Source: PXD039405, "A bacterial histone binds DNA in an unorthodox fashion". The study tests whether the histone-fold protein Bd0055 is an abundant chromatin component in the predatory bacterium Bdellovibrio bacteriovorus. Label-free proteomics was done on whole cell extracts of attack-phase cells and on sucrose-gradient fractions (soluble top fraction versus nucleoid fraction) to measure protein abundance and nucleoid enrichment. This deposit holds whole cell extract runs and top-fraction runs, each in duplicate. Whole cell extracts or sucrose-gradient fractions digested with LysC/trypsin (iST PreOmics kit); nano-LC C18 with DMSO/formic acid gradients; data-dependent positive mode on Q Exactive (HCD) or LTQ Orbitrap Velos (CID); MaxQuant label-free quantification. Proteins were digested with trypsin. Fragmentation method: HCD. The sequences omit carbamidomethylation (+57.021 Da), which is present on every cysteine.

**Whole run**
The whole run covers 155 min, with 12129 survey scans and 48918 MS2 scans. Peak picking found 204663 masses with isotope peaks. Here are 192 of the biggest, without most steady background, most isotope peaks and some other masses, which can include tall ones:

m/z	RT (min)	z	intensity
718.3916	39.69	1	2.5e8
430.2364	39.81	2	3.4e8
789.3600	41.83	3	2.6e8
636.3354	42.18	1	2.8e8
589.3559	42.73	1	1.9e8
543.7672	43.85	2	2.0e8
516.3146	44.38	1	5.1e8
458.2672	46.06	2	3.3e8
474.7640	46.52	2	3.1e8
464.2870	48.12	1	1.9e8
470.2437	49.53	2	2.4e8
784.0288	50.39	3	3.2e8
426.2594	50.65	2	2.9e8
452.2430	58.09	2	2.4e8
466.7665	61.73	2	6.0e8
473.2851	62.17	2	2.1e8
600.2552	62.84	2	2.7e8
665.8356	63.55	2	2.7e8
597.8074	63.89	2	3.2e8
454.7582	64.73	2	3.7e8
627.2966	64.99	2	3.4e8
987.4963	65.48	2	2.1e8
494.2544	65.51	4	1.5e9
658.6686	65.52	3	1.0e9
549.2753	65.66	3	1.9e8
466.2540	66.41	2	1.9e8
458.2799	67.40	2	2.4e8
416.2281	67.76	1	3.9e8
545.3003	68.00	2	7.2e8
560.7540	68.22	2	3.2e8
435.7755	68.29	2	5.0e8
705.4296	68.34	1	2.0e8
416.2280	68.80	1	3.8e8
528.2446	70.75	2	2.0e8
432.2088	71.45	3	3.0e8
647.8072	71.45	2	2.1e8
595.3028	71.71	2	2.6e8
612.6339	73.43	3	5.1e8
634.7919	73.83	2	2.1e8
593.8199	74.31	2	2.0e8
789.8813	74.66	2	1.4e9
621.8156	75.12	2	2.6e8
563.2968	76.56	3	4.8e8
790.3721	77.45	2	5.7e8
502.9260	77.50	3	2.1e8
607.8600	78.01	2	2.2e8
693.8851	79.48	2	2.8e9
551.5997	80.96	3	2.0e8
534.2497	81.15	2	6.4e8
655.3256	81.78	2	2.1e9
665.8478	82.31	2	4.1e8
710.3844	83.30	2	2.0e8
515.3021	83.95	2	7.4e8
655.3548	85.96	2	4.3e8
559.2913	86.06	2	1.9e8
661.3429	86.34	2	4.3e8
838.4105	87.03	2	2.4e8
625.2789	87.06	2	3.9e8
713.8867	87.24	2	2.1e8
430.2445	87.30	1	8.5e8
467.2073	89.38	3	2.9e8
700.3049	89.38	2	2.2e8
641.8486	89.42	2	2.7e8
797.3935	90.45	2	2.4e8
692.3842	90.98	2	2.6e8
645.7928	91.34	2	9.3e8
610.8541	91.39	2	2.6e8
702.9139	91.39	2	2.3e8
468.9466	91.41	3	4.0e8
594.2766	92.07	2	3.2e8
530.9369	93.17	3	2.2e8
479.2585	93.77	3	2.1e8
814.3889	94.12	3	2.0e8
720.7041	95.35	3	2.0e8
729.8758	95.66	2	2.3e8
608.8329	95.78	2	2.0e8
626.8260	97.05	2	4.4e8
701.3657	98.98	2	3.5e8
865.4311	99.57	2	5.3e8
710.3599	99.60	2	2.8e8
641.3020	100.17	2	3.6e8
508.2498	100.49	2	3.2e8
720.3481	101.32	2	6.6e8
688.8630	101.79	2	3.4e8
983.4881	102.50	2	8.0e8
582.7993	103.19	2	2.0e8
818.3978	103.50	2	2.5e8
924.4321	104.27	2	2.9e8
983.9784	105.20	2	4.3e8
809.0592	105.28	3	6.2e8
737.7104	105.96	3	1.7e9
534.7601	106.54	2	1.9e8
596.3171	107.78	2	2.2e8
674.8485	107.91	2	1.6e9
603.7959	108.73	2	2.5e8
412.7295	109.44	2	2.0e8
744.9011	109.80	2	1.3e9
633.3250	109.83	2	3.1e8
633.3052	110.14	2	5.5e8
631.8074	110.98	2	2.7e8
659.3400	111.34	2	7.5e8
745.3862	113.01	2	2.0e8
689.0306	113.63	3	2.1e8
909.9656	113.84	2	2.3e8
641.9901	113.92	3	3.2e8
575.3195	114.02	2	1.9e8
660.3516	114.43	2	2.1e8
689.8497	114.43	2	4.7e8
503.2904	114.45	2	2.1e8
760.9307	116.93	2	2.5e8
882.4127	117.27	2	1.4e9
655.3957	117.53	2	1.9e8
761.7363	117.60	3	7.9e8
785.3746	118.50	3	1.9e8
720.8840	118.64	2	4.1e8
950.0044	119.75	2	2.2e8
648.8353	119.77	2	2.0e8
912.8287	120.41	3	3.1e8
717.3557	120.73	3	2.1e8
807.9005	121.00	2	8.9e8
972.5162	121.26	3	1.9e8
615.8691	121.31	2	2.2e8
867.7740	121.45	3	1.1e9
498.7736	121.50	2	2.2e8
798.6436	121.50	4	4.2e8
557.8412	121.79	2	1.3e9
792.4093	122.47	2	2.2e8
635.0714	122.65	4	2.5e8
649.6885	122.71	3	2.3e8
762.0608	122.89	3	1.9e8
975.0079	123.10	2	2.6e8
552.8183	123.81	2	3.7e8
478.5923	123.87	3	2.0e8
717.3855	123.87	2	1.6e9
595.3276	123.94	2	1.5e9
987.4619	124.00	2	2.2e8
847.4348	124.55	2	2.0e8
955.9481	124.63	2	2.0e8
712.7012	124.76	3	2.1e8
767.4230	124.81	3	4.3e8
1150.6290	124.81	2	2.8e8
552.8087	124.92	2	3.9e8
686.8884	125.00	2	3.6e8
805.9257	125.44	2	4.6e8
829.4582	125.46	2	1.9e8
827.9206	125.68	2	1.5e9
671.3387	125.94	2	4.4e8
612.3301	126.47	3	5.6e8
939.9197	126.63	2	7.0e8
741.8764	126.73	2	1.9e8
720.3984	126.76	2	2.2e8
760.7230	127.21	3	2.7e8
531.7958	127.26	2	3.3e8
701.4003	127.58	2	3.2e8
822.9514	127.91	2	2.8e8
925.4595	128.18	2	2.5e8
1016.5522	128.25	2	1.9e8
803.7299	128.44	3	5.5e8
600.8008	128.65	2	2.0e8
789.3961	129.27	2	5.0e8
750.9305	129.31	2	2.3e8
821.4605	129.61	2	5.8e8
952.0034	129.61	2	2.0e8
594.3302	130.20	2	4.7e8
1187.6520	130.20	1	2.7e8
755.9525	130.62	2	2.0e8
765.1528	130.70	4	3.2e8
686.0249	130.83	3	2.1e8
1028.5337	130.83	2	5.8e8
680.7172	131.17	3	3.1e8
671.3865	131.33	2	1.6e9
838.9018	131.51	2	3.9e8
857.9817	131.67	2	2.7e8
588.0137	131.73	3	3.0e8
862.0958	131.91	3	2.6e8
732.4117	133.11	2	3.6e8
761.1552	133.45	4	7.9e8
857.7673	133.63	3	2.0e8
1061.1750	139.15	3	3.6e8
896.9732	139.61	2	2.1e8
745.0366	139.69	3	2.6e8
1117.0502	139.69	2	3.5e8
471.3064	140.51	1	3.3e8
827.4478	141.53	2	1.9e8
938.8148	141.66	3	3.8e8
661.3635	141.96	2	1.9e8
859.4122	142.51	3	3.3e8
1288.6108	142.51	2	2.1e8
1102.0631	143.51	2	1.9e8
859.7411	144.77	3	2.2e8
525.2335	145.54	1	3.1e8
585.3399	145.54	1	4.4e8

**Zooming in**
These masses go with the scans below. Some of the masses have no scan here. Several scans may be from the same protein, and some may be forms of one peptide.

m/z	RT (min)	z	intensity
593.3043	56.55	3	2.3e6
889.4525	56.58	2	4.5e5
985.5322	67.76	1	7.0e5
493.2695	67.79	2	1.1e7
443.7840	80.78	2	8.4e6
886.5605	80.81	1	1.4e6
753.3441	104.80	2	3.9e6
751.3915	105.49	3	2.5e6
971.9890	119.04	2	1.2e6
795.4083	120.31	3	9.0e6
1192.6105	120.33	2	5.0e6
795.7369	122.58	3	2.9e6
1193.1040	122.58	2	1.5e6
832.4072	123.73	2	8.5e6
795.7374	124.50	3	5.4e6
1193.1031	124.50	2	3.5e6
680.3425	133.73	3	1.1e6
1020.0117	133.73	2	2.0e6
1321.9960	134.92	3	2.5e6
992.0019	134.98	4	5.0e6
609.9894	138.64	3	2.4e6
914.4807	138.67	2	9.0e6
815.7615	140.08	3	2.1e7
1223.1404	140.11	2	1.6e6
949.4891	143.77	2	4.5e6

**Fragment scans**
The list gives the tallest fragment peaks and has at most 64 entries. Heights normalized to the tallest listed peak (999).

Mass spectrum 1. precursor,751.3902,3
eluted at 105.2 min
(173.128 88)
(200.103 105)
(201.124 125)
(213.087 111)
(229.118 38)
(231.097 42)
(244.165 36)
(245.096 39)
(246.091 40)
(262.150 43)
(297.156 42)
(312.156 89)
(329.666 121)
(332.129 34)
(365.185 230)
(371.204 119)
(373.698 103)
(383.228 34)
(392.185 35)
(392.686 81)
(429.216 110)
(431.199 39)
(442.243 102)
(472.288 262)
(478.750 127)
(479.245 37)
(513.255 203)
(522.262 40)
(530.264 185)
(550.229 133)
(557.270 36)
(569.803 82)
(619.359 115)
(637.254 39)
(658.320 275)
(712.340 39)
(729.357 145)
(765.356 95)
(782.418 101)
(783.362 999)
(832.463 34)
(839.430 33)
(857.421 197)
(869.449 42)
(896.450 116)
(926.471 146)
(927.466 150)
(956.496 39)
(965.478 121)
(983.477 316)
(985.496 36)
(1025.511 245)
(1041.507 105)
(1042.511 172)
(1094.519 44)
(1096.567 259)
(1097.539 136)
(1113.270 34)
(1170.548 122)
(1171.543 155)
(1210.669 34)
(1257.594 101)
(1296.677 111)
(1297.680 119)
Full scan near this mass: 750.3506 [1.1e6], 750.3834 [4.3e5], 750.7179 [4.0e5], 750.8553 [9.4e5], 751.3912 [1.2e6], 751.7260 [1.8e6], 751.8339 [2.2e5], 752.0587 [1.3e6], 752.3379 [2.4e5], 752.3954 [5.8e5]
Peptide matches:
#1 PM[+15.9949]SVVQAQVSILSIPEDAHSK (99%)
Assigned peaks: 173.128 (int SI-CO), 200.103 (int QA), 201.124 (int SI), 245.096 (b2), 332.129 (b3), 371.204 (y3), 392.185 (y7++), 431.199 (b4), 442.243 (y4), 530.264 (b5), 550.229 (int PEDAH), 557.270 (y5), 637.254 (int PEDAHS), 658.320 (b6), 712.340 (b7-NH3), 729.357 (b7), 765.356 (y7-H2O), 783.362 (y7), 857.421 (b8), 896.450 (y8), 956.496 (b9), 965.478 (y9-H2O), 983.477 (y9), 1025.511 (b10-H2O), 1096.567 (y10), 1296.677 (y12), 1297.680 (y12 isotope)

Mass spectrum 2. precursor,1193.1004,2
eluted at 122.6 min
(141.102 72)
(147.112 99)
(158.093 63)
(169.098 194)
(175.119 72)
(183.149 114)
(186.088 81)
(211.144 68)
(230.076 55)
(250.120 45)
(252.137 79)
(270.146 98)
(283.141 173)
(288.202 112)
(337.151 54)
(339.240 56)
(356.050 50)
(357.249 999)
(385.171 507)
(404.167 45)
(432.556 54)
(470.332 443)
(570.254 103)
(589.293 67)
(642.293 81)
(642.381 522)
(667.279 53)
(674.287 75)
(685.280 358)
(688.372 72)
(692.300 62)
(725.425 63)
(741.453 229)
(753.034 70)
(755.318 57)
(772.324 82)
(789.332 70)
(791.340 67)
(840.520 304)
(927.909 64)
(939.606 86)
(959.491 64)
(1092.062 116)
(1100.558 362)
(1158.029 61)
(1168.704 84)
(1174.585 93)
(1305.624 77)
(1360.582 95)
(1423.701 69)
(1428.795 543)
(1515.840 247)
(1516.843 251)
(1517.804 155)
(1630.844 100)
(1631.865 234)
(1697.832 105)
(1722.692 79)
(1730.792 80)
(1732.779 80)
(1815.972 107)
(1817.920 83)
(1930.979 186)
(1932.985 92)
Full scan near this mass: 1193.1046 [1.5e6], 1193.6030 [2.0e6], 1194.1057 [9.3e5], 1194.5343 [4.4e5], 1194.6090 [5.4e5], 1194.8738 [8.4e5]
Peptide matches:
#1 NAPATN[+0.9840]GGADSPYTQVVVGDIPLK (99%)
Assigned peaks: 141.102 (int AP-CO), 147.112 (y1), 158.093 (a2), 169.098 (int AP), 183.149 (int IP-CO), 186.088 (b2), 211.144 (int IP), 230.076 (int N[+0.9840]GG), 270.146 (int PAT), 283.141 (b3), 337.151 (b4-NH3), 339.240 (y3-H2O), 357.249 (y3), 385.171 (int PATN[+0.9840]), 470.332 (y4), 570.254 (b6), 589.293 (int PYTQV), 642.381 (y6), 667.279 (b8-NH3), 741.453 (y7), 755.318 (b9), 840.520 (y8), 1092.062 (y22-NH3++), 1100.558 (y22++), 1168.704 (y11), 1428.795 (y13), 1515.840 (y14), 1516.843 (y14 isotope), 1630.844 (y15), 1815.972 (y18), 1930.979 (y19)

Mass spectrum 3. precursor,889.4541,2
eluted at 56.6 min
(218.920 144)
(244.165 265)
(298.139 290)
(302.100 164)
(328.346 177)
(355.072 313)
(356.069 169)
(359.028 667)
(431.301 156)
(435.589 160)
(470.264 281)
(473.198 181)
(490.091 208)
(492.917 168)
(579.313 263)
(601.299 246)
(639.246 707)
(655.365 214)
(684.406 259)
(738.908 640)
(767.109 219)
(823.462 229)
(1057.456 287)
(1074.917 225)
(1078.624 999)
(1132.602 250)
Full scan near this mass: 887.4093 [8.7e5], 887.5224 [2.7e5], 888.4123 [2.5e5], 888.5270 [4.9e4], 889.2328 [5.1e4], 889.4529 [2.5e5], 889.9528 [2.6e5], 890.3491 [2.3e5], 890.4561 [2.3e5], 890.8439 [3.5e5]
Peptide matches:
#1 GDEPAETPLAQAKPEPK (90%)
Assigned peaks: 244.165 (y2), 298.139 (int EPA), 302.100 (b3), 470.264 (y4), 738.908 (y14++), 1078.624 (y10)

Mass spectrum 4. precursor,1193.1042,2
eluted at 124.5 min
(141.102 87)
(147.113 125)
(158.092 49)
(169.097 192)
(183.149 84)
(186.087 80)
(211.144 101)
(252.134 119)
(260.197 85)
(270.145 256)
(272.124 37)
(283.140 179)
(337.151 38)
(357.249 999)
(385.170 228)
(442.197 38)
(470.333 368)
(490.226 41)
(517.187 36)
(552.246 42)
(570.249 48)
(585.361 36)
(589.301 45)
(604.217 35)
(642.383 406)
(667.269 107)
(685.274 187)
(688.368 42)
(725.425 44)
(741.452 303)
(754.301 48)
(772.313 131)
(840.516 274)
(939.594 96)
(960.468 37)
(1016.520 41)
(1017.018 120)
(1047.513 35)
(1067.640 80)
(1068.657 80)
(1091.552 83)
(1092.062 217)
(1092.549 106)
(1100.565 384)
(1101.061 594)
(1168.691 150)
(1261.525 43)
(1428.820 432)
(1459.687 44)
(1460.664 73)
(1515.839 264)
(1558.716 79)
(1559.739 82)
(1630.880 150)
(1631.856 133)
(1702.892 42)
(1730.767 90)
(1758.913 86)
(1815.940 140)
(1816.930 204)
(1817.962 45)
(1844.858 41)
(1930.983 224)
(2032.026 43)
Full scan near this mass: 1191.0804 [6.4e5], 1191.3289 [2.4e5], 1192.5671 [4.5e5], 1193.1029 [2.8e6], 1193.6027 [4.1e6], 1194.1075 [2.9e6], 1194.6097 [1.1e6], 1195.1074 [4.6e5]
The same precursor as scan 2, but 2 min later. Recurring here: that scan's y8, y11, y13, y14, y15, y18, y19 and y22++.
Peptide matches:
#1 NAPATN[+0.9840]GGADSPYTQVVVGDIPLK (99%)
Assigned peaks: 141.102 (int AP-CO), 147.113 (y1), 158.092 (a2), 169.097 (int AP), 183.149 (int IP-CO), 186.087 (b2), 211.144 (int IP), 252.134 (int PAT-H2O), 260.197 (y2), 270.145 (int PAT), 272.124 (int VGD), 283.140 (b3), 337.151 (b4-NH3), 357.249 (y3), 385.170 (int PATN[+0.9840]), 470.333 (y4), 490.226 (int PYTQ), 552.246 (b6-H2O), 570.249 (b6), 585.361 (y5), 589.301 (int PYTQV), 642.383 (y6), 667.269 (b8-NH3), 688.368 (int PYTQVV), 741.452 (y7), 840.516 (y8), 939.594 (y9), 1016.520 (y20++), 1067.640 (y10), 1091.552 (y22-H2O++), 1092.062 (y22-NH3++), 1100.565 (y22++), 1101.061 (y22++ isotope), 1168.691 (y11), 1428.820 (y13), 1515.839 (y14), 1630.880 (y15), 1758.913 (y17), 1815.940 (y18), 1816.930 (y18 isotope), 1930.983 (y19), 2032.026 (y20)

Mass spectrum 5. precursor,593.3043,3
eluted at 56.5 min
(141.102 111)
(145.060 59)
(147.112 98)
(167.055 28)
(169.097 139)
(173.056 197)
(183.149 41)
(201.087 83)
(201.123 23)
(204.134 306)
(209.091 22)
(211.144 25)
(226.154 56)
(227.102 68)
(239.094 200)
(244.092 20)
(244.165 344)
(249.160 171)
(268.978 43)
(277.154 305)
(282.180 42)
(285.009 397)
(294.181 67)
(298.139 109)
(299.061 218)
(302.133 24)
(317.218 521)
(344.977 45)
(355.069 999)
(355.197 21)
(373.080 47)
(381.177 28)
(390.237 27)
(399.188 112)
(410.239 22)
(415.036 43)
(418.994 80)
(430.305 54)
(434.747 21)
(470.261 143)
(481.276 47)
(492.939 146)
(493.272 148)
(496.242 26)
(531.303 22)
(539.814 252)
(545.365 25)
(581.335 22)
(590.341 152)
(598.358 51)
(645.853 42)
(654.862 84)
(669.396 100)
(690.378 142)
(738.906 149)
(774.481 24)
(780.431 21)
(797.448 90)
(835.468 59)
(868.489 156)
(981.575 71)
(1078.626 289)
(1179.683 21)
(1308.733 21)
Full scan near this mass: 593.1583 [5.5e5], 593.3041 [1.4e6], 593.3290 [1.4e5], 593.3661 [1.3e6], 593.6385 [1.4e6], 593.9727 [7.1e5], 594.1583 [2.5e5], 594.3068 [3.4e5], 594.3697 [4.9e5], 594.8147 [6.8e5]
The same neutral mass as scan 3, at another charge and at about the same time. Recurring here: scan 3's y2, y4, y10 and y14++.
Peptide matches:
#1 GDEPAETPLAQAKPEPK (99%)
Assigned peaks: 145.060 (a2), 147.112 (y1), 173.056 (b2), 226.154 (y2-H2O), 244.165 (y2), 282.180 (int PLA), 298.139 (int EPA), 302.133 (int AET), 355.197 (y3-H2O), 399.188 (int PAET), 410.239 (int PLAQ), 434.747 (y8++), 470.261 (y4), 481.276 (int PLAQA), 492.939 (y14+++), 493.272 (y14+++ isotope), 496.242 (int PAETP), 531.303 (y10-NH3++), 539.814 (y10++), 581.335 (y5-NH3), 590.341 (y11++), 598.358 (y5), 645.853 (y12-H2O++), 654.862 (y12++), 669.396 (y6), 690.378 (y13++), 738.906 (y14++), 780.431 (y7-NH3), 797.448 (y7), 868.489 (y8), 981.575 (y9), 1078.626 (y10), 1179.683 (y11), 1308.733 (y12)

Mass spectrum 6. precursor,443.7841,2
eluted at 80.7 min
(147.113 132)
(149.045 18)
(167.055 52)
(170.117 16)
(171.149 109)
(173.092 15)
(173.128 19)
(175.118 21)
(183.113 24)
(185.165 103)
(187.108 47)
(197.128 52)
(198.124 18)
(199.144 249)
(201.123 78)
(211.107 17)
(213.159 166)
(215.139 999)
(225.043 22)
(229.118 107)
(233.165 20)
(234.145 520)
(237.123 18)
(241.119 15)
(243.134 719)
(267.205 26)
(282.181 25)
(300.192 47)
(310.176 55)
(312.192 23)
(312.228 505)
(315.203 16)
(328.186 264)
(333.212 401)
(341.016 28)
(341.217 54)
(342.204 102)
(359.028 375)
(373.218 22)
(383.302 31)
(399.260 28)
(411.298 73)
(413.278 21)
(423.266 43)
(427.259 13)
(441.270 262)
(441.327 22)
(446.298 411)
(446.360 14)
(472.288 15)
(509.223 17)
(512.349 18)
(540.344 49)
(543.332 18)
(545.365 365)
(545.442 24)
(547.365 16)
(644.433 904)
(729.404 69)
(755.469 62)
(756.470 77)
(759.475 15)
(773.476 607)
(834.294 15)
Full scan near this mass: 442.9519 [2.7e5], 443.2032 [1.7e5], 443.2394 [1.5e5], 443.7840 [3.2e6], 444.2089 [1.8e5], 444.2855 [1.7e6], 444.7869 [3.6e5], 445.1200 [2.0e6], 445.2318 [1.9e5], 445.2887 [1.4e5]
Peptide matches:
#1 IEVVLVSK (99%)
Assigned peaks: 147.113 (y1), 171.149 (int VV-CO), 185.165 (int VL-CO), 187.108 (int VS), 199.144 (int VV), 201.123 (int EV-CO), 211.107 (int EV-H2O), 213.159 (int VL), 215.139 (a2), 229.118 (int EV), 234.145 (y2), 243.134 (b2), 282.181 (int LVS-H2O), 300.192 (int LVS), 310.176 (int EVV-H2O), 312.228 (int VVL), 315.203 (y3-H2O), 328.186 (int EVV), 333.212 (y3), 342.204 (b3), 399.260 (int VLVS), 411.298 (int VVLV), 413.278 (a4), 441.270 (b4), 446.298 (y4), 545.365 (y5), 644.433 (y6), 755.469 (y7-H2O), 773.476 (y7)

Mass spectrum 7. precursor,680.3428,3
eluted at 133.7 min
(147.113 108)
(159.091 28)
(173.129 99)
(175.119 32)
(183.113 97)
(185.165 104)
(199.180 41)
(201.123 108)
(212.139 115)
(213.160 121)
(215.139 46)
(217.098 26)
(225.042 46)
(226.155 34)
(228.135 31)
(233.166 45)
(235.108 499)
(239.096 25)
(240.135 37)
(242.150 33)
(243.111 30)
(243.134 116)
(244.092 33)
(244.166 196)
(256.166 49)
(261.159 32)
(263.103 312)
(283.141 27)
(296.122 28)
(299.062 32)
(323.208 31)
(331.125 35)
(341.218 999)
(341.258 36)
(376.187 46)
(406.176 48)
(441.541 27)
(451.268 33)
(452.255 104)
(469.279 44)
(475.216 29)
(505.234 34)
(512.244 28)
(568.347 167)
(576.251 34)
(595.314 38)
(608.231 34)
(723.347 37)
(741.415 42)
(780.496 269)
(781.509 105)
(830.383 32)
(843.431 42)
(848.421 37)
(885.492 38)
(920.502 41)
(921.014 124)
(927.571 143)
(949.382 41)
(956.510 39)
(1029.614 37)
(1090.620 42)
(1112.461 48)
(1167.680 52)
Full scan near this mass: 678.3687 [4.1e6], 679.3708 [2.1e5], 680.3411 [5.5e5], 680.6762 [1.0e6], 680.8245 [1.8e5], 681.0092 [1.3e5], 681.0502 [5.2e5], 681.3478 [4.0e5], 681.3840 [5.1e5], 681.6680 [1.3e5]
Peptide matches:
#1 DFLESDQNYFVIVQPPK (99%)
Assigned peaks: 147.113 (y1), 185.165 (int VI-CO), 213.160 (int VI), 215.139 (int LE-CO), 226.155 (y2-H2O), 228.135 (int VQ), 233.166 (int FL-CO), 235.108 (a2), 243.111 (int QN), 243.134 (int LE), 244.092 (int DQ), 244.166 (y2), 261.159 (int FL), 263.103 (b2), 323.208 (y3-H2O), 331.125 (int SDQ), 341.218 (y3), 376.187 (b3), 451.268 (y4-H2O), 452.255 (y4-NH3), 469.279 (y4), 505.234 (b4), 568.347 (y5), 780.496 (y7), 927.571 (y8), 949.382 (b8), 1090.620 (y9), 1112.461 (b9)

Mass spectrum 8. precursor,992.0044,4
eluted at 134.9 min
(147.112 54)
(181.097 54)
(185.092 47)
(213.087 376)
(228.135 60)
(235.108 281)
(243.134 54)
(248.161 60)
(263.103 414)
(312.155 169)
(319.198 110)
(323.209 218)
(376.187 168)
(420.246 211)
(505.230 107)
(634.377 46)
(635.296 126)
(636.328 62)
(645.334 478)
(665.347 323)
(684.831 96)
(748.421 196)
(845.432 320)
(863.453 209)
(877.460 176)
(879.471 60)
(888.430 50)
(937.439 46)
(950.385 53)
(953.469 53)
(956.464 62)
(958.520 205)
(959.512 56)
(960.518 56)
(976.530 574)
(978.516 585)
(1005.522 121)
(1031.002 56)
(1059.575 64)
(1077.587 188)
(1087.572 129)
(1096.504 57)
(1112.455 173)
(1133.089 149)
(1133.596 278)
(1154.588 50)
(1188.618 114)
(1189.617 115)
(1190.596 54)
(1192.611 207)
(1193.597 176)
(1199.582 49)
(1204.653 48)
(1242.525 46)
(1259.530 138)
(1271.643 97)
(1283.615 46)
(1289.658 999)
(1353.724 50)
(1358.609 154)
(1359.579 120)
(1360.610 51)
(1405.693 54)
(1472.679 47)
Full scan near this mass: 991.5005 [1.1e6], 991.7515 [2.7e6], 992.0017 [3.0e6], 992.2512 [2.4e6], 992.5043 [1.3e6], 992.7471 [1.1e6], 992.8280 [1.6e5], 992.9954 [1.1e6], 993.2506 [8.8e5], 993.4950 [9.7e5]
Peptide matches:
#1 DFLESDQNYFVIVQPPKPGGMPTLPDVTENTLTATK via the M+2 peak (98%)
Assigned peaks: 147.112 (y1), 185.092 (int PD-CO), 213.087 (int PD), 228.135 (int VQ), 235.108 (a2), 243.134 (int LE), 248.161 (y2), 263.103 (b2), 312.155 (int PDV), 319.198 (y3), 323.209 (int PPK), 376.187 (b3), 420.246 (y4), 505.230 (b4), 634.377 (y6), 636.328 (y12-H2O++), 645.334 (y12++), 748.421 (y7), 877.460 (y8), 978.516 (y9), 1059.575 (y10-H2O), 1077.587 (y10), 1112.455 (b9), 1133.089 (y22++), 1133.596 (y22++ isotope), 1188.618 (y23-NH3++), 1192.611 (y11), 1259.530 (b10), 1271.643 (y12-H2O), 1289.658 (y12), 1358.609 (b11)

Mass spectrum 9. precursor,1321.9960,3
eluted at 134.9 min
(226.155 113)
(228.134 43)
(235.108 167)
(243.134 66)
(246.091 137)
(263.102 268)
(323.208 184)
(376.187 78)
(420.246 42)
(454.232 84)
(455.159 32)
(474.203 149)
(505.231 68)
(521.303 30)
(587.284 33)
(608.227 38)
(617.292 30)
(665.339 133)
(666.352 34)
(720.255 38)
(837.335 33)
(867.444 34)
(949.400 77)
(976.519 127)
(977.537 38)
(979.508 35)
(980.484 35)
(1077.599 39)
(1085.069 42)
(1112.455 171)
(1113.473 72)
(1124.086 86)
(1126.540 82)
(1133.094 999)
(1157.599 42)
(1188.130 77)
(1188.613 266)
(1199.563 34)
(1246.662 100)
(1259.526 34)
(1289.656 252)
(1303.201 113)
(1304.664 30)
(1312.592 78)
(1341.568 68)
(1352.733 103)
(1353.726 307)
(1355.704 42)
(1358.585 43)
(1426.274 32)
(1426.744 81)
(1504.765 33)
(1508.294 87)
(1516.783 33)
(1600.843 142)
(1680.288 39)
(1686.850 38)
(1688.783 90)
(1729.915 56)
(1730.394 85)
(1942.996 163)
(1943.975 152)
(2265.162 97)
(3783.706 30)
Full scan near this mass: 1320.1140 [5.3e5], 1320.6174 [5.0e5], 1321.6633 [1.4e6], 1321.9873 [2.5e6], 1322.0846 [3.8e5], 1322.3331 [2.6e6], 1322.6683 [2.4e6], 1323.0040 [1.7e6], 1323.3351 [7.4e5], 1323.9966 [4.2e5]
Peptide matches:
#1 DFLESDQNYFVIVQPPKPGGMPTLPDVTENTLTATK via the M+1 peak (90%)
Assigned peaks: 226.155 (int PK), 228.134 (int VQ), 235.108 (a2), 243.134 (int LE), 246.091 (int GGM), 263.102 (b2), 323.208 (int PPK), 376.187 (b3), 420.246 (y4), 505.231 (b4), 949.400 (b8), 1112.455 (b9), 1124.086 (y22-H2O++), 1133.094 (y22++), 1188.130 (y23-H2O++), 1188.613 (y23-NH3++), 1246.662 (y24++), 1259.526 (b10), 1289.656 (y12), 1303.201 (y25++), 1341.568 (b11-NH3), 1352.733 (y26++), 1358.585 (b11), 1426.274 (y27++), 1600.843 (y15), 1942.996 (y19), 2265.162 (y22)

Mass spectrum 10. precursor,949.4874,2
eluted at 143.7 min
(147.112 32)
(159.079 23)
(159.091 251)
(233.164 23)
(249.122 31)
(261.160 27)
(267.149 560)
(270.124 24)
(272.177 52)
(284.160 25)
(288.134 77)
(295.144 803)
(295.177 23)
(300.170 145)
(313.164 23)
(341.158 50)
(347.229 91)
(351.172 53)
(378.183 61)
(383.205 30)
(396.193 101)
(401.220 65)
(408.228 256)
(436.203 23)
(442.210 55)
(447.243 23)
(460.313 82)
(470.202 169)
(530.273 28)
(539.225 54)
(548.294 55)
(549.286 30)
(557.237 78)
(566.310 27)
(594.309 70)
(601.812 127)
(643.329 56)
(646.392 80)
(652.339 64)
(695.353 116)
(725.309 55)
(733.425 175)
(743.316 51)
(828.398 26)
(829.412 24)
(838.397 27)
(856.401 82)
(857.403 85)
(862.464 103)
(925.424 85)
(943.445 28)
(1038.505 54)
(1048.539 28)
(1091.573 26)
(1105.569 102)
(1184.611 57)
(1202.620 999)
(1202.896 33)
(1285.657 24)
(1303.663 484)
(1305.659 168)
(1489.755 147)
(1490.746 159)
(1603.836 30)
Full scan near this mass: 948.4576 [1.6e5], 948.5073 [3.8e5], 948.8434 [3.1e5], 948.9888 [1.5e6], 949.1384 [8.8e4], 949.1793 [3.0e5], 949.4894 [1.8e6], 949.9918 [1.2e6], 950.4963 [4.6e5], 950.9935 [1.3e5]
Peptide matches:
#1 FFLWTPGWESWLSIK via the M+1 peak (99%)
Assigned peaks: 147.112 (y1), 159.091 (immonium W), 233.164 (int FL-CO), 261.160 (int FL), 267.149 (a2), 270.124 (int WT-H2O), 272.177 (int LW-CO), 288.134 (int WT), 295.144 (b2), 300.170 (int LW), 341.158 (int PGW), 347.229 (y3), 383.205 (int LWT-H2O), 401.220 (int LWT), 408.228 (b3), 442.210 (int WTPG), 460.313 (y4), 470.202 (int PGWE), 557.237 (int PGWES), 566.310 (a4), 594.309 (b4), 601.812 (y10++), 643.329 (y11-H2O++), 646.392 (y5), 652.339 (y11++), 695.353 (b5), 733.425 (y6), 743.316 (int PGWESW), 862.464 (y7), 1048.539 (y8), 1105.569 (y9), 1184.611 (y10-H2O), 1202.620 (y10), 1285.657 (y11-H2O), 1303.663 (y11), 1489.755 (y12), 1490.746 (y12 isotope)

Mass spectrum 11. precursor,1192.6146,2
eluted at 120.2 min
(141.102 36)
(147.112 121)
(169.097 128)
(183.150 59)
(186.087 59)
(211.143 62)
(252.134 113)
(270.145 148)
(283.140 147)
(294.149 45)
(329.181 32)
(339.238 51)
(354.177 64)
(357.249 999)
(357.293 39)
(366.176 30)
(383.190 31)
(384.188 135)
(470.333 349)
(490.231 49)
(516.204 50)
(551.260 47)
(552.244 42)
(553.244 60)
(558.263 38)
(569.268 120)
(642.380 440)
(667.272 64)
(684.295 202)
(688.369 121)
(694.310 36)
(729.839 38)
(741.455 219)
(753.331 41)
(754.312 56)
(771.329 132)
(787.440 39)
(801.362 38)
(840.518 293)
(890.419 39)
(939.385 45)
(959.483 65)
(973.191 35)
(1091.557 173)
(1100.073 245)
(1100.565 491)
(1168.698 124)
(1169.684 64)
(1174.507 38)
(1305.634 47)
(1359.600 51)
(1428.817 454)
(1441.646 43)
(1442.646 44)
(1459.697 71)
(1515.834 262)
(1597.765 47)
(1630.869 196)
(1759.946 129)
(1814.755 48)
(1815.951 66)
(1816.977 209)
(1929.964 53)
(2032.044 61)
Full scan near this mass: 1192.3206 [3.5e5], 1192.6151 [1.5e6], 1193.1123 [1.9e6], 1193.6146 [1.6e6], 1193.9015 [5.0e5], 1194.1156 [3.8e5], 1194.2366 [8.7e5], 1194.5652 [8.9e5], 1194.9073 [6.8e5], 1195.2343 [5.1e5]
Compared with scan 2, the neutral mass is about 0.97 Da lighter. The peaks in common include scan 2's y6, y7, y8, y11, y13, y14, y15 and y18. Moved by the same mass, divided by the ion's charge: that scan's y22++ to 1100.073.
Peptide matches:
#1 NAPATNGGADSPYTQVVVGDIPLK (99%)
Assigned peaks: 141.102 (int AP-CO), 147.112 (y1), 169.097 (int AP), 183.150 (int IP-CO), 186.087 (b2), 211.143 (int IP), 252.134 (int PAT-H2O), 270.145 (int PAT), 283.140 (b3), 329.181 (int TQV), 339.238 (y3-H2O), 354.177 (b4), 357.249 (y3), 383.190 (int GDIP), 384.188 (int PATN), 470.333 (y4), 490.231 (int PYTQ), 551.260 (b6-H2O), 552.244 (b6-NH3), 569.268 (b6), 642.380 (y6), 688.369 (int PYTQVV), 741.455 (y7), 840.518 (y8), 939.385 (b11-NH3), 1091.557 (y22-NH3++), 1100.073 (y22++), 1100.565 (y22++ isotope), 1168.698 (y11), 1428.817 (y13), 1515.834 (y14), 1630.869 (y15), 1815.951 (y18)

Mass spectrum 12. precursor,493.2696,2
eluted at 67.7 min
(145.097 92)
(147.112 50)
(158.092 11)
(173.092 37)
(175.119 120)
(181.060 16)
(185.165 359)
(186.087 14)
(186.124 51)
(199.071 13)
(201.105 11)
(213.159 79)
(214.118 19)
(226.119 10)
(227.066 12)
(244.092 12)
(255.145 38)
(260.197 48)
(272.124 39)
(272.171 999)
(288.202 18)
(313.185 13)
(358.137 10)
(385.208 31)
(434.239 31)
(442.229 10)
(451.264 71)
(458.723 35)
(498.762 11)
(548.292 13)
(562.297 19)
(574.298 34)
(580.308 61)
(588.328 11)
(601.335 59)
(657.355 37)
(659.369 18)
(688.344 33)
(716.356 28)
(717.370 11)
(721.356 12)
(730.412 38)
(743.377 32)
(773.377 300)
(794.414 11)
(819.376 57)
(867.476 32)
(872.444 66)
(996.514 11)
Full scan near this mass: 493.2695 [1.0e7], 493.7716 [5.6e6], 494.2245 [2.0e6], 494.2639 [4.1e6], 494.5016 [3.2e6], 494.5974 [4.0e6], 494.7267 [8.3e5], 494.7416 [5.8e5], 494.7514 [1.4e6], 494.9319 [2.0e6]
Peptide matches:
#1 IVGDLTDPR (99%)
Assigned peaks: 158.092 (y1-NH3), 175.119 (y1), 185.165 (a2), 213.159 (b2), 255.145 (y2-NH3), 272.124 (int VGD), 272.171 (y2), 385.208 (b4), 601.335 (y5), 716.356 (y6), 773.377 (y7), 872.444 (y8)

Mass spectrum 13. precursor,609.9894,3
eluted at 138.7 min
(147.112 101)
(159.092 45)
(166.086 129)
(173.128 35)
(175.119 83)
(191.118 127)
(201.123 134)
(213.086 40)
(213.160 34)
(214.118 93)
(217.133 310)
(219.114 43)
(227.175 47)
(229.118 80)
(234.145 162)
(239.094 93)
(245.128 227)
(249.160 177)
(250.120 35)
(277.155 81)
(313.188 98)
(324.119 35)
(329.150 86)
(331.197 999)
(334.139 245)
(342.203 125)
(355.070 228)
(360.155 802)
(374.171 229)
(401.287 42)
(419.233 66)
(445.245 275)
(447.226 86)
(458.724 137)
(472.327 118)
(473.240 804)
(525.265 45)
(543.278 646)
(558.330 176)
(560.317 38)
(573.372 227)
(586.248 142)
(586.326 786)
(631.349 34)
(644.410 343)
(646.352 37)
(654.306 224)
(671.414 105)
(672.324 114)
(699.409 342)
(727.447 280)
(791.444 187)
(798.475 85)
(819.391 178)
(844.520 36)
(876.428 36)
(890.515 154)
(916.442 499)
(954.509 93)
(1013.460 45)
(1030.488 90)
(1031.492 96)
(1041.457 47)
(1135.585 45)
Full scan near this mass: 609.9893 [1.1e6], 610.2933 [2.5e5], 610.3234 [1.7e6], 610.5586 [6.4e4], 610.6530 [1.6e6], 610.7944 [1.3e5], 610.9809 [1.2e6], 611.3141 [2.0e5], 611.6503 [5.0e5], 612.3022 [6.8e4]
Peptide matches:
#1 PFDLIIVNPFEPDPSK (99%)
Assigned peaks: 147.112 (y1), 201.123 (int DL-CO), 213.086 (int PD), 213.160 (int IV), 214.118 (int VN), 217.133 (a2), 227.175 (int LI), 229.118 (int DL), 234.145 (y2), 245.128 (b2), 313.188 (y3-H2O), 331.197 (y3), 342.203 (int DLI), 360.155 (b3), 374.171 (int PFE), 445.245 (a4), 458.724 (y8++), 473.240 (b4), 525.265 (y5-H2O), 543.278 (y5), 558.330 (a5), 586.248 (int PFEPD), 586.326 (b5), 654.306 (y6-H2O), 671.414 (a6), 672.324 (y6), 699.409 (b6), 798.475 (b7), 819.391 (y7), 916.442 (y8), 1013.460 (y9-NH3), 1030.488 (y9), 1031.492 (y9 isotope)

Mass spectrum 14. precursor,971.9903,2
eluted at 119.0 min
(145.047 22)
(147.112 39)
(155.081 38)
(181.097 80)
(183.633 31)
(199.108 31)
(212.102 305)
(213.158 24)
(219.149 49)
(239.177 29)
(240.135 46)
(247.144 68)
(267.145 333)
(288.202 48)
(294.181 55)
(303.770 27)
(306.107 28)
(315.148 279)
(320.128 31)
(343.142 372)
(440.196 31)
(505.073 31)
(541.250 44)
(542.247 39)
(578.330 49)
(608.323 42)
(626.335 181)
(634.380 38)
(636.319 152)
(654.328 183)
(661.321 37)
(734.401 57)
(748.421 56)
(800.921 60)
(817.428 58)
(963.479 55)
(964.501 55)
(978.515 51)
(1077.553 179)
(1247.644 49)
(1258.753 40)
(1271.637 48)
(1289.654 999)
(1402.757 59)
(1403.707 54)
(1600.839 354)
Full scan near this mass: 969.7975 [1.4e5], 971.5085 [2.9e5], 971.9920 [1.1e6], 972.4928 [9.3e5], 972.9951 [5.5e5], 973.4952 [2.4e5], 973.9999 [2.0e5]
Peptide matches:
#1 PGGMPTLPDVTENTLTATK (99%)
Assigned peaks: 147.112 (y1), 155.081 (b2), 181.097 (int PT-H2O), 199.108 (int PT), 212.102 (b3), 315.148 (a4), 343.142 (b4), 440.196 (b5), 541.250 (b6), 542.247 (int PDVTE), 626.335 (a7), 634.380 (y6), 636.319 (b7-H2O), 654.328 (b7), 748.421 (y7), 800.921 (y15++), 963.479 (precursor-NH3++), 978.515 (y9), 1271.637 (y12-H2O), 1289.654 (y12), 1402.757 (y13), 1600.839 (y15)

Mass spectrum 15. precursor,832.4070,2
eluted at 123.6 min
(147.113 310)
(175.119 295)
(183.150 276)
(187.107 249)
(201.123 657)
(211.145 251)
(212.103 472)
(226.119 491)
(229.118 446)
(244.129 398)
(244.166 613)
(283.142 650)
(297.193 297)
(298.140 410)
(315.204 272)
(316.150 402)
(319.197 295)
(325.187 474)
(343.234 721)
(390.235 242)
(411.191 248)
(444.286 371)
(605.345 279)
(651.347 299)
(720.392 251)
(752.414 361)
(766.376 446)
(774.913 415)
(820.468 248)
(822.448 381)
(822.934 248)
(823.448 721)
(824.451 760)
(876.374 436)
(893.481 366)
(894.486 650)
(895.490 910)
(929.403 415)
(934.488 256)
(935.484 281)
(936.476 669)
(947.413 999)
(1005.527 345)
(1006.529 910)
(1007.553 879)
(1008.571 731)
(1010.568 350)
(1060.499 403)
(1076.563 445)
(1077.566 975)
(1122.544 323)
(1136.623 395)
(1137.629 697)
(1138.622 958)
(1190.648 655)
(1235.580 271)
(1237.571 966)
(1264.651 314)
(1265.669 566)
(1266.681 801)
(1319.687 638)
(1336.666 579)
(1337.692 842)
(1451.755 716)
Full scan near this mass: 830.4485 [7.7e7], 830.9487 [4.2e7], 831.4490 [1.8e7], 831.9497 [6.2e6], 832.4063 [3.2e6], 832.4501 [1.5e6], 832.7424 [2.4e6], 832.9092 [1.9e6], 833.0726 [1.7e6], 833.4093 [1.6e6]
Peptide matches:
#1 DISLSGTM[+15.9949]LEDEIPK (90%)
Assigned peaks: 147.113 (y1), 201.123 (a2), 229.118 (b2), 244.166 (y2), 298.140 (b3-H2O), 316.150 (b3), 766.376 (y14-NH3++), 1235.580 (y11)

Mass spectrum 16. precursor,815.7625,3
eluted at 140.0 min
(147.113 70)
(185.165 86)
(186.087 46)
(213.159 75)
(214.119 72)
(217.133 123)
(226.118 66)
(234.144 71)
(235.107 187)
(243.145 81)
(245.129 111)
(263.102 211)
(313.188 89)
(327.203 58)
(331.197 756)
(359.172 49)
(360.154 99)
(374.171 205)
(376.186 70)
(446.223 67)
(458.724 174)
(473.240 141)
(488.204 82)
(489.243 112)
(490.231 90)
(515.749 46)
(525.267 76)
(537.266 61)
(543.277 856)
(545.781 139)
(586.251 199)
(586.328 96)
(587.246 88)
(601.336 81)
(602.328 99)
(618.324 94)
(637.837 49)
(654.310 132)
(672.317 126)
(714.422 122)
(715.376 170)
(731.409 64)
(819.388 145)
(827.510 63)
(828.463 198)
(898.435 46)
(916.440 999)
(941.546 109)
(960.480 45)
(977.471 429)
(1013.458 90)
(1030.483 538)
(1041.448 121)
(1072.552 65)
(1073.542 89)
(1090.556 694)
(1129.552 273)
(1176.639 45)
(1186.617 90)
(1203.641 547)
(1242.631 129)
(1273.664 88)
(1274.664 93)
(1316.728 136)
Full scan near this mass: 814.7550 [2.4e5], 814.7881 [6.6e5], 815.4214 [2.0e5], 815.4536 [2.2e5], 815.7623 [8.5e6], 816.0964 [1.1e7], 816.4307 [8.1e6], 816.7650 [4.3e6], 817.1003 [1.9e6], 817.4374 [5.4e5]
Relative to scan 13, the neutral mass is about 617.32 Da heavier. Recurring here: that scan's y2, y3, y5, y6, y7, y8, y8++ and y9. Shifted by that mass: that scan's b3 to 977.471 (b8 here), b4 to 1090.556 (b9 here), b5 to 1203.641 (b10 here), b6 to 1316.728 (b11 here).
Peptide matches:
#1 DFLNKPFDLIIVNPFEPDPSK (99%)
Assigned peaks: 147.113 (y1), 185.165 (int IV-CO), 213.159 (int IV), 214.119 (int VN), 217.133 (int PF-CO), 234.144 (y2), 235.107 (a2), 243.145 (int NK), 245.129 (int PF), 263.102 (b2), 313.188 (y3-H2O), 327.203 (int IVN), 331.197 (y3), 359.172 (int NPF), 360.154 (int PFD), 374.171 (int PFE), 376.186 (b3), 446.223 (y4), 458.724 (y8++), 473.240 (int PFDL), 489.243 (b8++), 490.231 (b4), 515.749 (y9++), 525.267 (y5-H2O), 537.266 (b9-NH3++), 543.277 (y5), 545.781 (b9++), 586.251 (int PFEPD), 602.328 (b10++), 618.324 (b5), 654.310 (y6-H2O), 672.317 (y6), 715.376 (b6), 819.388 (y7), 898.435 (y8-H2O), 916.440 (y8), 977.471 (b8), 1013.458 (y9-NH3), 1030.483 (y9), 1072.552 (b9-H2O), 1090.556 (b9), 1129.552 (y10), 1186.617 (b10-NH3), 1203.641 (b10), 1242.631 (y11), 1316.728 (b11)

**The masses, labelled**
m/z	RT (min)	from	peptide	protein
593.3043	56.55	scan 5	GDEPAETPLAQAKPEPK	PilZ domain-containing protein (Q6MQT2)
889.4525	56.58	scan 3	GDEPAETPLAQAKPEPK	PilZ domain-containing protein (Q6MQT2)
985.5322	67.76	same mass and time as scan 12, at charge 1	IVGDLTDPR	PilZ domain-containing protein (Q6MQT2)
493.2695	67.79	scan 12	IVGDLTDPR	PilZ domain-containing protein (Q6MQT2)
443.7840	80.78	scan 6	IEVVLVSK	PilZ domain-containing protein (Q6MQT2)
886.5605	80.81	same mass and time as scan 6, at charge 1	IEVVLVSK	PilZ domain-containing protein (Q6MQT2)
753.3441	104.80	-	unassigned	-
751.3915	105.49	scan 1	PM[+15.9949]SVVQAQVSILSIPEDAHSK	PilZ domain-containing protein (Q6MQT2)
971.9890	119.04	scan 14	PGGMPTLPDVTENTLTATK	PilZ domain-containing protein (Q6MQT2)
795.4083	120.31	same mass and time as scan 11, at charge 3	NAPATNGGADSPYTQVVVGDIPLK	PilZ domain-containing protein (Q6MQT2)
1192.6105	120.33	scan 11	NAPATNGGADSPYTQVVVGDIPLK	PilZ domain-containing protein (Q6MQT2)
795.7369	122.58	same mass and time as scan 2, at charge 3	NAPATN[+0.9840]GGADSPYTQVVVGDIPLK	PilZ domain-containing protein (Q6MQT2)
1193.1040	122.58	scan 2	NAPATN[+0.9840]GGADSPYTQVVVGDIPLK	PilZ domain-containing protein (Q6MQT2)
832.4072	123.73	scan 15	DISLSGTM[+15.9949]LEDEIPK	PilZ domain-containing protein (Q6MQT2)
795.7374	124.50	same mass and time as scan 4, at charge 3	NAPATN[+0.9840]GGADSPYTQVVVGDIPLK	PilZ domain-containing protein (Q6MQT2)
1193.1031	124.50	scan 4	NAPATN[+0.9840]GGADSPYTQVVVGDIPLK	PilZ domain-containing protein (Q6MQT2)
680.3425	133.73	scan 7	DFLESDQNYFVIVQPPK	PilZ domain-containing protein (Q6MQT2)
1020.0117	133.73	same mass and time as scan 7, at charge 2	DFLESDQNYFVIVQPPK	PilZ domain-containing protein (Q6MQT2)
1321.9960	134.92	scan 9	DFLESDQNYFVIVQPPKPGGMPTLPDVTENTLTATK via the M+1 peak	PilZ domain-containing protein (Q6MQT2)
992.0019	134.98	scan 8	DFLESDQNYFVIVQPPKPGGMPTLPDVTENTLTATK via the M+2 peak	PilZ domain-containing protein (Q6MQT2)
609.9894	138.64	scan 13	PFDLIIVNPFEPDPSK	PilZ domain-containing protein (Q6MQT2)
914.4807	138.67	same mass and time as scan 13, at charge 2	PFDLIIVNPFEPDPSK	PilZ domain-containing protein (Q6MQT2)
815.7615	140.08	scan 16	DFLNKPFDLIIVNPFEPDPSK	PilZ domain-containing protein (Q6MQT2)
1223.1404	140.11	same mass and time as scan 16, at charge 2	DFLNKPFDLIIVNPFEPDPSK	PilZ domain-containing protein (Q6MQT2)
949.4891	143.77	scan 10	FFLWTPGWESWLSIK via the M+1 peak	PilZ domain-containing protein (Q6MQT2)

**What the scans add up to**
- Scans 1, 2, 3, 4, 5, 6, 7, 8, 9, 10, 11, 12, 13, 14, 15 and 16: 12 peptides of PilZ domain-containing protein (Bd0378, Q6MQT2). These scans cover residues 25-120, 156-172, 186-193, 203-238 and 247-255 of its 289 residues.